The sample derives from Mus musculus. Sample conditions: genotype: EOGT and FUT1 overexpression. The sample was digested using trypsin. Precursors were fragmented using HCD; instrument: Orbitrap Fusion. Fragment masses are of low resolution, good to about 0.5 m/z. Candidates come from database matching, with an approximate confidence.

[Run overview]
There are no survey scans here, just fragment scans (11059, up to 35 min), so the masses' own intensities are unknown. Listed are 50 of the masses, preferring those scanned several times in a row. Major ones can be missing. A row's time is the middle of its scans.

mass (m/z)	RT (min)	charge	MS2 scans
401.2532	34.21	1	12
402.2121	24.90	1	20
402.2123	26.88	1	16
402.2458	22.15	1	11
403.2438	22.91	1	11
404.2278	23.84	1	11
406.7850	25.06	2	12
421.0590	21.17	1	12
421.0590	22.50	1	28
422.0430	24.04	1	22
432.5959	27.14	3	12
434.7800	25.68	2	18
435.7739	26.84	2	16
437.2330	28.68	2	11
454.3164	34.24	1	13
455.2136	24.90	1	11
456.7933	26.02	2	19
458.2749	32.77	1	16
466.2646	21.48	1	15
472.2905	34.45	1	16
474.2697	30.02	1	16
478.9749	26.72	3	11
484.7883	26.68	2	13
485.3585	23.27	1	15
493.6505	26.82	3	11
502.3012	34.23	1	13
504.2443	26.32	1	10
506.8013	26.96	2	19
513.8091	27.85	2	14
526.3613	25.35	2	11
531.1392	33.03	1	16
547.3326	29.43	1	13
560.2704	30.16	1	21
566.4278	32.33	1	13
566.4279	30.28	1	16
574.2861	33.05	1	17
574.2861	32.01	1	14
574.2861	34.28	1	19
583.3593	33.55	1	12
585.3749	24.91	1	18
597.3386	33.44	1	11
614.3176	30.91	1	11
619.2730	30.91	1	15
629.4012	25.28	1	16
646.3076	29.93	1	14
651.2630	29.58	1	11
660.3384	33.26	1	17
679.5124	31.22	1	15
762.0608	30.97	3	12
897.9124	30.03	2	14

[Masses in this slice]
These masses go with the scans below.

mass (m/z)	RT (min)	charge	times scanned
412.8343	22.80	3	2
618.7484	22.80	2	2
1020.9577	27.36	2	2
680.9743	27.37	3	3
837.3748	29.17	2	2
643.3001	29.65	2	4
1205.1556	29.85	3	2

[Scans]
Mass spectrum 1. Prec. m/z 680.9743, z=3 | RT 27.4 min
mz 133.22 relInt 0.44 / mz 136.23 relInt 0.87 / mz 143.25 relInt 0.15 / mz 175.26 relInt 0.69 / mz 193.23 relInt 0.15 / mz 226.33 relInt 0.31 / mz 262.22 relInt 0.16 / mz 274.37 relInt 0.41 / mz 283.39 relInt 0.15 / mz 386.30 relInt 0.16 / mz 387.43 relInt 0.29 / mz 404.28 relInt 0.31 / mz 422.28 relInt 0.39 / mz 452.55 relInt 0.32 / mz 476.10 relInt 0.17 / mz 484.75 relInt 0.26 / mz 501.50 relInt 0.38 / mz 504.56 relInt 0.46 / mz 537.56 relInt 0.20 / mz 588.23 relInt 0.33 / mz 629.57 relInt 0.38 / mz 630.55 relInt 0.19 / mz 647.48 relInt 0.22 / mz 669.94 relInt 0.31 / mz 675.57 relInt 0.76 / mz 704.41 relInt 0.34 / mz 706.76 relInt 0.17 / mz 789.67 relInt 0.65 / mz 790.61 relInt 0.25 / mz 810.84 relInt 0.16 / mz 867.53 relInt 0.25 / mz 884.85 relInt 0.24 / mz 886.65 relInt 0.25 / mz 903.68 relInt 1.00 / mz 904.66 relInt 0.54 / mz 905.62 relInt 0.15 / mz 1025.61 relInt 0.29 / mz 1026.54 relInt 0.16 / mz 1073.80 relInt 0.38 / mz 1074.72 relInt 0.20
Peak labels: 175.26 -> y1 +R, 274.37 -> y2 +V, 387.43 -> y3 +L, 501.50 -> y4 +N, 629.57 -> y5 +Q, 789.67 -> y6 +C(cam), 903.68 -> y7 +N, 452.55 -> y7++, 1073.80 -> y9 +GL, 537.56 -> y9++, 588.23 -> y10++ +T, 810.84 -> y14++, 262.22 -> b2 +C(cam)T, 422.28 -> b3 +C(cam), 647.48 -> b5 +PQ, 704.41 -> b6 +G, 867.53 -> b7 +Y, 484.75 -> b8++ +T, 1025.61 -> b9 +G, 706.76 -> b12++ +LNC(cam), 884.85 -> b15++ +QNL, 886.65 -> y7-NH3, 404.28 -> b3-H2O, 476.10 -> b8-H2O++, 504.56 -> b9-H2O++, 133.22 -> a1, 136.23 -> imm. Y, 630.55 -> y5 13C, 790.61 -> y6 13C, 904.66 -> y7 13C, 1026.54 -> b9 13C, 1074.72 -> y9 13C
Rank 1: C(cam)TC(cam)PQGYTGLNC(cam)QNLVR (0.99)

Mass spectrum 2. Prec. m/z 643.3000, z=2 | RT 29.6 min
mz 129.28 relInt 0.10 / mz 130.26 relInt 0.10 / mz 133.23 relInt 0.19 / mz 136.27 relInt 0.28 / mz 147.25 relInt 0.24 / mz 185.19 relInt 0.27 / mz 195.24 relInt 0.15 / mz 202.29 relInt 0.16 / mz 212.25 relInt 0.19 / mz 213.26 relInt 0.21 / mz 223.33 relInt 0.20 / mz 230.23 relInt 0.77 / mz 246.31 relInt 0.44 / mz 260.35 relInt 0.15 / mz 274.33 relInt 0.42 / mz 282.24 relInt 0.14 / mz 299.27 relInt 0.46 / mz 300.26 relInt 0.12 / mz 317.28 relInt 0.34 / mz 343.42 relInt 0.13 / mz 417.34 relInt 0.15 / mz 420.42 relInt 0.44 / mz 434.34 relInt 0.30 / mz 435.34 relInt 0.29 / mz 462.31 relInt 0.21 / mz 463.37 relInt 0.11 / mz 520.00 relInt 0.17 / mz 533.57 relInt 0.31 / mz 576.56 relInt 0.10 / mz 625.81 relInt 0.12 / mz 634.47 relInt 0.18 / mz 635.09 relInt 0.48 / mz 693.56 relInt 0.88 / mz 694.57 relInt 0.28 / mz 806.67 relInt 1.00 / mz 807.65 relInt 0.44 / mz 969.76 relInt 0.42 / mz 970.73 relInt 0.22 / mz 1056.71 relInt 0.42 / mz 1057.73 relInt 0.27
Peak labels: 147.25 -> y1 +K, 260.35 -> y2 +L, 420.42 -> y3 +C(cam), 533.57 -> y4 +L, 693.56 -> y5 +C(cam), 806.67 -> y6 +L, 969.76 -> y7 +Y, 1056.71 -> y8 +S, 230.23 -> b2 +DN, 317.28 -> b3 +S, 129.28 -> y1-H2O, 520.00 -> y8-H2O++, 212.25 -> b2-H2O, 213.26 -> b2-NH3, 299.27 -> b3-H2O, 462.31 -> b4-H2O, 202.29 -> a2, 634.47 -> precursor-H2O++, 136.27 -> imm. Y, 694.57 -> y5 13C, 807.65 -> y6 13C, 970.73 -> y7 13C, 1057.73 -> y8 13C
Rank 1: DNSYLC(cam)LC(cam)LK (0.99)

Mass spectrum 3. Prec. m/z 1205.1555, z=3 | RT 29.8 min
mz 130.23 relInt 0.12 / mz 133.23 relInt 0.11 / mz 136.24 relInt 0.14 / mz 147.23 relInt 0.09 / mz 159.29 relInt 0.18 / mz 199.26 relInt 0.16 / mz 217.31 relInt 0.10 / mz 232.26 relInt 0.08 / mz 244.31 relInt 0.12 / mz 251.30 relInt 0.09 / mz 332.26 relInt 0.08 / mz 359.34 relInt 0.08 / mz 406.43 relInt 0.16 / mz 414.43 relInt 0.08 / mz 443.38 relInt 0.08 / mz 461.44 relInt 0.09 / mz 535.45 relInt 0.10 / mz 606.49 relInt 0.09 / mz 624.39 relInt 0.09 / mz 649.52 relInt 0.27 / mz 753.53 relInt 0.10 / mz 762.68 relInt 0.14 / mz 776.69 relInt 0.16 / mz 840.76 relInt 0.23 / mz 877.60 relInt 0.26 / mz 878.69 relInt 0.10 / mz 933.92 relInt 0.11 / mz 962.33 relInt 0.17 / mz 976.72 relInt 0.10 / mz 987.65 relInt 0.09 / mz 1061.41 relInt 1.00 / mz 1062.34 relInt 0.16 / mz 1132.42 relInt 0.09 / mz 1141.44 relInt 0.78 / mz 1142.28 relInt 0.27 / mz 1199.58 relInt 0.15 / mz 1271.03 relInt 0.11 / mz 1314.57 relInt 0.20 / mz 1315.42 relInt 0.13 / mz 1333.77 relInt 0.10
Peak labels: 147.23 -> y1 +K, 406.43 -> y3 +C(cam)V, 535.45 -> y4 +E, 649.52 -> y5 +N, 762.68 -> y6 +I, 877.60 -> y7 +D, 976.72 -> y8 +V, 776.69 -> y13++, 840.76 -> y14++ +Q, 962.33 -> y16++ +GW, 1061.41 -> y18++ +PT, 1141.44 -> y19++ +C(cam), 1271.03 -> y21++ +C(cam)V, 217.31 -> b2 +ES, 461.44 -> b4 +ED, 624.39 -> b5 +Y, 753.53 -> b6 +E, 987.65 -> b8 +SF, 1333.77 -> b11 +SC(cam)V, 130.23 -> y1-NH3, 1132.42 -> y19-H2O++, 199.26 -> b2-H2O, 443.38 -> b4-H2O, 606.49 -> b5-H2O, 1199.58 -> precursor-H2O+++, 136.24 -> imm. Y, 159.29 -> imm. W, 878.69 -> y7 13C
Rank 1: ESEDYESFSC(cam)VC(cam)PTGWQGQTC(cam)EVDINEC(cam)VK (0.99)

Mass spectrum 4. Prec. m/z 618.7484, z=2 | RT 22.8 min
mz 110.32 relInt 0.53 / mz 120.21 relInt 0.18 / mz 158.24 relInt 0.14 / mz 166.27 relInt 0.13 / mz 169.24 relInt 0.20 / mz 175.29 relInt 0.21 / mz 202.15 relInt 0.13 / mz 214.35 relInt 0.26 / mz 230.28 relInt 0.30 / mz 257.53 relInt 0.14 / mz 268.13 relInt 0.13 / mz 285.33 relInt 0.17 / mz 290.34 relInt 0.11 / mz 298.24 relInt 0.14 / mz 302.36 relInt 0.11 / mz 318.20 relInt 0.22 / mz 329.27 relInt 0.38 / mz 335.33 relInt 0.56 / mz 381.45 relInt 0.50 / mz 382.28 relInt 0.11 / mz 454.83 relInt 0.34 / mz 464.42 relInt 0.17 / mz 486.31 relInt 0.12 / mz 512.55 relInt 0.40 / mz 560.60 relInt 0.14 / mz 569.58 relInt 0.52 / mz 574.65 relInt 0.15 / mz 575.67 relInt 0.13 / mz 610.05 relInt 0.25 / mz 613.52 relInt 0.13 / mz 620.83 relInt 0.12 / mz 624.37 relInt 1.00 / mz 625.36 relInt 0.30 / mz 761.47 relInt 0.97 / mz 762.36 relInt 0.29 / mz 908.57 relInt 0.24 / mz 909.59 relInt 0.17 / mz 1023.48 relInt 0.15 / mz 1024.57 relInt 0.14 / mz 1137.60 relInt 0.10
Peak labels: 175.29 -> y1 +R, 335.33 -> y2 +C(cam), 464.42 -> y3 +E, 624.37 -> y4 +C(cam), 761.47 -> y5 +H, 381.45 -> y5++, 908.57 -> y6 +F, 454.83 -> y6++, 1023.48 -> y7 +D, 512.55 -> y7++, 1137.60 -> y8 +N, 569.58 -> y8++, 214.35 -> b2 +VN, 329.27 -> b3 +D, 613.52 -> b5 +FH, 158.24 -> y1-NH3, 318.20 -> y2-NH3, 560.60 -> y8-H2O++, 610.05 -> precursor-H2O++, 110.32 -> imm. H, 120.21 -> imm. F, 625.36 -> y4 13C, 762.36 -> y5 13C, 909.59 -> y6 13C
Rank 1: VNDFHC(cam)EC(cam)R (0.99)

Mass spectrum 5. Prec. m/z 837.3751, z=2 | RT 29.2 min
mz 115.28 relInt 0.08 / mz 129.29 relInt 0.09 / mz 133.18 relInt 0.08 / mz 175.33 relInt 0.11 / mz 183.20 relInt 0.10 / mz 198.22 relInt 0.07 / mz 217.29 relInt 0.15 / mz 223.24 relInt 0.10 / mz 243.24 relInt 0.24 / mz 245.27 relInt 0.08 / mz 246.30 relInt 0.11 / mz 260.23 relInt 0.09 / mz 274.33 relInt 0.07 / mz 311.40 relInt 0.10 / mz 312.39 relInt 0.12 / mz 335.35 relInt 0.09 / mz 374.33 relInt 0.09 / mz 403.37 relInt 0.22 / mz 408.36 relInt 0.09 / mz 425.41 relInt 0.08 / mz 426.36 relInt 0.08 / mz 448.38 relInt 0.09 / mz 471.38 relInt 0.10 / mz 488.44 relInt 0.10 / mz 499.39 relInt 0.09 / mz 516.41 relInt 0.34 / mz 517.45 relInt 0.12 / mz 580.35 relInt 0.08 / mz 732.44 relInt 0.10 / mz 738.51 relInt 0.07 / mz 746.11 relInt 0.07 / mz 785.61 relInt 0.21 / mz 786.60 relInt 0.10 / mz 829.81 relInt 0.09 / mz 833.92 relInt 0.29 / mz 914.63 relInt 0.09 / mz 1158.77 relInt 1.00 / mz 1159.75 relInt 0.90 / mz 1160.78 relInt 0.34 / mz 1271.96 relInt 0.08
Peak labels: 175.33 -> y1 +R, 335.35 -> y2 +C(cam), 448.38 -> y3 +I, 785.61 -> y6 +SSY, 914.63 -> y7 +E, 1158.77 -> y9 +PF, 1271.96 -> y10 +L, 115.28 -> b2 +GG, 243.24 -> b3 +Q, 403.37 -> b4 +C(cam), 516.41 -> b5 +L, 499.39 -> b5-NH3, 488.44 -> a5, 517.45 -> b5 13C, 786.60 -> y6 13C, 1159.75 -> y9 13C
Rank 1: GGQC(cam)LPFESSYIC(cam)R (0.99)

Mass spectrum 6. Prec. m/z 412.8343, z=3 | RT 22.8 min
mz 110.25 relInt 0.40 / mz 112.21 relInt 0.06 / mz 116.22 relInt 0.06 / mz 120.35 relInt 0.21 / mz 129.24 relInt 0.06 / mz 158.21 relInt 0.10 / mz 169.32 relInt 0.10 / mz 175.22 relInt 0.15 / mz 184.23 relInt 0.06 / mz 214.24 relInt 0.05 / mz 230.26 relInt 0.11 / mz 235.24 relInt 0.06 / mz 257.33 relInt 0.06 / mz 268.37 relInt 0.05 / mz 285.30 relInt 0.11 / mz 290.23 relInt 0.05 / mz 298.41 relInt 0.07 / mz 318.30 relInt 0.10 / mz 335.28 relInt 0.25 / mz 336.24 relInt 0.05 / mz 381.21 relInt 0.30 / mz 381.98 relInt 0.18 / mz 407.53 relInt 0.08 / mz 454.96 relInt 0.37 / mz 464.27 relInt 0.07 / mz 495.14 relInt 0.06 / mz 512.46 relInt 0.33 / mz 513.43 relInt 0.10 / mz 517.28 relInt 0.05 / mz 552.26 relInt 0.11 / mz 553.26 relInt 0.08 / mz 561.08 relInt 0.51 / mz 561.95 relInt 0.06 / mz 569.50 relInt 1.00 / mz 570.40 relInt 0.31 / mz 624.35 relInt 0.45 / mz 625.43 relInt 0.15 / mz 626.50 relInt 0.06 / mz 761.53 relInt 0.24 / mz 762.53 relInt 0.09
The same neutral mass as scan 4, in a different charge state and at about the same time. Recurring here: that scan's y2, y3, y4, y5, y5++, y6++, y7++ and y8++.
Peak labels: 175.22 -> y1 +R, 335.28 -> y2 +C(cam), 464.27 -> y3 +E, 624.35 -> y4 +C(cam), 761.53 -> y5 +H, 381.21 -> y5++, 454.96 -> y6++ +F, 512.46 -> y7++ +D, 569.50 -> y8++ +N, 214.24 -> b2 +VN, 158.21 -> y1-NH3, 318.30 -> y2-NH3, 298.41 -> b5-H2O++, 110.25 -> imm. H, 120.35 -> imm. F, 625.43 -> y4 13C, 762.53 -> y5 13C
Rank 1: VNDFHC(cam)EC(cam)R (0.99)

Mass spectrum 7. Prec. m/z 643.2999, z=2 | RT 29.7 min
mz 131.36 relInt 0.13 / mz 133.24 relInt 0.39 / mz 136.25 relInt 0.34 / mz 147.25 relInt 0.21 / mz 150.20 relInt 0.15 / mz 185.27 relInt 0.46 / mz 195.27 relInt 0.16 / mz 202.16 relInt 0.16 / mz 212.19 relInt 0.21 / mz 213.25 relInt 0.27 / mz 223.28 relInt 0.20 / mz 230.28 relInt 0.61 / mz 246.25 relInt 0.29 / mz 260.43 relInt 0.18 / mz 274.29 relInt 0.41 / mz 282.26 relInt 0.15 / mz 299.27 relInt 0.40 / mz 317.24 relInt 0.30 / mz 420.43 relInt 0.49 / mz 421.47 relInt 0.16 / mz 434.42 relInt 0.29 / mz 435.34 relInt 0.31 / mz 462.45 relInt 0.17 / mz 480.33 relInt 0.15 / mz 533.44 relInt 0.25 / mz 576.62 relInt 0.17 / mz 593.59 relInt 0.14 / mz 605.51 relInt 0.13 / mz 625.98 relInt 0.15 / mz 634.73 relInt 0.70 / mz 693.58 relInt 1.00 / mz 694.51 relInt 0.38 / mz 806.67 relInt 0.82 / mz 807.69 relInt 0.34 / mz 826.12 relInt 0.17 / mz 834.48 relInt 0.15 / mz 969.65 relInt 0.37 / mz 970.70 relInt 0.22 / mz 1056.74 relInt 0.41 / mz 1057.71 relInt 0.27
Same precursor as scan 2 and at about the same time. The peaks in common include scan 2's y1, y2, y3, y4, y5, y6, y7 and y8.
Peak labels: 147.25 -> y1 +K, 260.43 -> y2 +L, 420.43 -> y3 +C(cam), 533.44 -> y4 +L, 693.58 -> y5 +C(cam), 806.67 -> y6 +L, 969.65 -> y7 +Y, 1056.74 -> y8 +S, 230.28 -> b2 +DN, 317.24 -> b3 +S, 480.33 -> b4 +Y, 593.59 -> b5 +L, 212.19 -> b2-H2O, 213.25 -> b2-NH3, 299.27 -> b3-H2O, 462.45 -> b4-H2O, 202.16 -> a2, 634.73 -> precursor-H2O++, 136.25 -> imm. Y, 421.47 -> y3 13C, 694.51 -> y5 13C, 807.69 -> y6 13C, 970.70 -> y7 13C, 1057.71 -> y8 13C
Rank 1: DNSYLC(cam)LC(cam)LK (0.99)

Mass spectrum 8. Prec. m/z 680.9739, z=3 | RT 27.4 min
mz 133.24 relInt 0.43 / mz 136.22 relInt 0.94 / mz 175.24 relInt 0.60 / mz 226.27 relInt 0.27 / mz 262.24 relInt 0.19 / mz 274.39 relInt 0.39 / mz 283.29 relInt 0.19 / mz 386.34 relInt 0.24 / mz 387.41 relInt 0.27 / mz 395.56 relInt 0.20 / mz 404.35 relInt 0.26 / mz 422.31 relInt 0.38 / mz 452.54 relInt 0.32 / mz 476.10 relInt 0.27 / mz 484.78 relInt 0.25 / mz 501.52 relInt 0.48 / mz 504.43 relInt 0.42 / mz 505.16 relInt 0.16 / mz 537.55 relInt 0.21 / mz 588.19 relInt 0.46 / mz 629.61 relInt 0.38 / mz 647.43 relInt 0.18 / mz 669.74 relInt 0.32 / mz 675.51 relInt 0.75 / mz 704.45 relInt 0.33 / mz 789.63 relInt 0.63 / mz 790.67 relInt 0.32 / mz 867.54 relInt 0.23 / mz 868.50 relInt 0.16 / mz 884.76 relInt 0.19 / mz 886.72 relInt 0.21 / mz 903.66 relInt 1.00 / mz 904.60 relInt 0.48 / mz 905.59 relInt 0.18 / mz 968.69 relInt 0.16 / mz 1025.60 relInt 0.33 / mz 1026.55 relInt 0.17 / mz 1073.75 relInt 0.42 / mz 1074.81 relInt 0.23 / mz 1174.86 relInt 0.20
Same precursor as scan 1 and at about the same time. Shared peaks include scan 1's y4, y5, y6, y7, y7++, y9, y9++ and y10++.
Peak labels: 175.24 -> y1 +R, 274.39 -> y2 +V, 387.41 -> y3 +L, 501.52 -> y4 +N, 629.61 -> y5 +Q, 789.63 -> y6 +C(cam), 395.56 -> y6++, 903.66 -> y7 +N, 452.54 -> y7++, 1073.75 -> y9 +GL, 537.55 -> y9++, 1174.86 -> y10 +T, 588.19 -> y10++, 669.74 -> y11++ +Y, 262.24 -> b2 +C(cam)T, 422.31 -> b3 +C(cam), 647.43 -> b5 +PQ, 704.45 -> b6 +G, 867.54 -> b7 +Y, 968.69 -> b8 +T, 484.78 -> b8++, 1025.60 -> b9 +G, 884.76 -> b15++, 404.35 -> b3-H2O, 476.10 -> b8-H2O++, 504.43 -> b9-H2O++, 133.24 -> a1, 136.22 -> imm. Y, 790.67 -> y6 13C, 868.50 -> b7 13C, 904.60 -> y7 13C, 1026.55 -> b9 13C, 1074.81 -> y9 13C
Rank 1: C(cam)TC(cam)PQGYTGLNC(cam)QNLVR (0.99)

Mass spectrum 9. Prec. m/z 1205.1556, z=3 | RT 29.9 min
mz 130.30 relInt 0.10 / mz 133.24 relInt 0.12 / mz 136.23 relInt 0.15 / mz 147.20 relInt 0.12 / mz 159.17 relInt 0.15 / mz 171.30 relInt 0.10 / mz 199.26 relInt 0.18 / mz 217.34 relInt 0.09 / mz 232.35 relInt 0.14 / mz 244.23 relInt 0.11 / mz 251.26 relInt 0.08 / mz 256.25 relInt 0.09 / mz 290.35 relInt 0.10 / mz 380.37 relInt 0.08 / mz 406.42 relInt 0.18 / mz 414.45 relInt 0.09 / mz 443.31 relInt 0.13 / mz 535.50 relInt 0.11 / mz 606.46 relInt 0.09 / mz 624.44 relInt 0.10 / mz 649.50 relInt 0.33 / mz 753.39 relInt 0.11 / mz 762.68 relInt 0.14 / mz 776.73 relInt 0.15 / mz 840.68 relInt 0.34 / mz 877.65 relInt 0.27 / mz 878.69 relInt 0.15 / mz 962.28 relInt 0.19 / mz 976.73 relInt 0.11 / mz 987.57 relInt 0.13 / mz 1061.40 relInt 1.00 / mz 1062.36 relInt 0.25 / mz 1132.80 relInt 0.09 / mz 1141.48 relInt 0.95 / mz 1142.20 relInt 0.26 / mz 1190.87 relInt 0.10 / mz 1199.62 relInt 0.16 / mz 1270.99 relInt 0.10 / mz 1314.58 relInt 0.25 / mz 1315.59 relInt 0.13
Same precursor as scan 3 and at about the same time. The peaks in common include scan 3's y6, y7, y8, y13++, y16++, y18++, y19++ and y21++.
Peak labels: 147.20 -> y1 +K, 406.42 -> y3 +C(cam)V, 535.50 -> y4 +E, 649.50 -> y5 +N, 762.68 -> y6 +I, 877.65 -> y7 +D, 976.73 -> y8 +V, 776.73 -> y13++, 962.28 -> y16++ +GWQ, 1061.40 -> y18++ +PT, 1141.48 -> y19++ +C(cam), 1190.87 -> y20++ +V, 1270.99 -> y21++ +C(cam), 217.34 -> b2 +ES, 624.44 -> b5 +EDY, 753.39 -> b6 +E, 987.57 -> b8 +SF, 130.30 -> y1-NH3, 199.26 -> b2-H2O, 443.31 -> b4-H2O, 606.46 -> b5-H2O, 840.68 -> b7 or y14++, 1199.62 -> precursor-H2O+++, 136.23 -> imm. Y, 159.17 -> imm. W, 878.69 -> y7 13C
Rank 1: ESEDYESFSC(cam)VC(cam)PTGWQGQTC(cam)EVDINEC(cam)VK (0.99)

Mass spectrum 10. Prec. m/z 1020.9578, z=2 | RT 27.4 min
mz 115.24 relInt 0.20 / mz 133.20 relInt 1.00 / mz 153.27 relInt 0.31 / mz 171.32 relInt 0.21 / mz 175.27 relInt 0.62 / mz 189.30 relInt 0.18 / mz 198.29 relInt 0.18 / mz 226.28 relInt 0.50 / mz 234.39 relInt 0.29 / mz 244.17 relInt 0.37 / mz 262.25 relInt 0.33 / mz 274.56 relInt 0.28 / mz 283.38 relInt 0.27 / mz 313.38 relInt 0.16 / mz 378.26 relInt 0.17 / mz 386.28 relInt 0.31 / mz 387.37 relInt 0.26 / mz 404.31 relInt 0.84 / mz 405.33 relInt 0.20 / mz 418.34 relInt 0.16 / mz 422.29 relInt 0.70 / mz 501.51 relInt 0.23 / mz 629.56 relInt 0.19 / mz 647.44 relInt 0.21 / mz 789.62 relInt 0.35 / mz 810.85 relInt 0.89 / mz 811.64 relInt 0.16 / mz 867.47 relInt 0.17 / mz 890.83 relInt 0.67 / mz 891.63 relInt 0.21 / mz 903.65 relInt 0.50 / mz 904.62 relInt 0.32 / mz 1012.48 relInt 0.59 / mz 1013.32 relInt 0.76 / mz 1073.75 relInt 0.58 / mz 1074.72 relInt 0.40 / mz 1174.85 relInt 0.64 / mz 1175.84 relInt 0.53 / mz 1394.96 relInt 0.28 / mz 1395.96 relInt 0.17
Same neutral mass as scan 1, at another charge and at about the same time. Shared peaks include scan 1's y1, y2, y4, y5, y6, y7, y9 and y14++.
Peak labels: 175.27 -> y1 +R, 274.56 -> y2 +V, 501.51 -> y4 +NL, 629.56 -> y5 +Q, 789.62 -> y6 +C(cam), 903.65 -> y7 +N, 1073.75 -> y9 +GL, 1174.85 -> y10 +T, 1394.96 -> y12 +GY, 810.85 -> y14++ +PQ, 890.83 -> y15++ +C(cam), 262.25 -> b2 +C(cam)T, 422.29 -> b3 +C(cam), 647.44 -> b5 +PQ, 867.47 -> b7 +GY, 244.17 -> b2-H2O, 404.31 -> b3-H2O, 133.20 -> a1, 234.39 -> a2, 405.33 -> b3-H2O 13C, 904.62 -> y7 13C, 1074.72 -> y9 13C, 1175.84 -> y10 13C, 1395.96 -> y12 13C
Rank 1: C(cam)TC(cam)PQGYTGLNC(cam)QNLVR (0.99)

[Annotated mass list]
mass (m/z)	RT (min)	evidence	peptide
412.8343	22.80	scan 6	VNDFHC(cam)EC(cam)R
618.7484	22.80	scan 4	VNDFHC(cam)EC(cam)R
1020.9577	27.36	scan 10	C(cam)TC(cam)PQGYTGLNC(cam)QNLVR
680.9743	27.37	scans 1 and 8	C(cam)TC(cam)PQGYTGLNC(cam)QNLVR
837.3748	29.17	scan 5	GGQC(cam)LPFESSYIC(cam)R
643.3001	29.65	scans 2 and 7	DNSYLC(cam)LC(cam)LK
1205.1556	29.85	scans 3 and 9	ESEDYESFSC(cam)VC(cam)PTGWQGQTC(cam)EVDINEC(cam)VK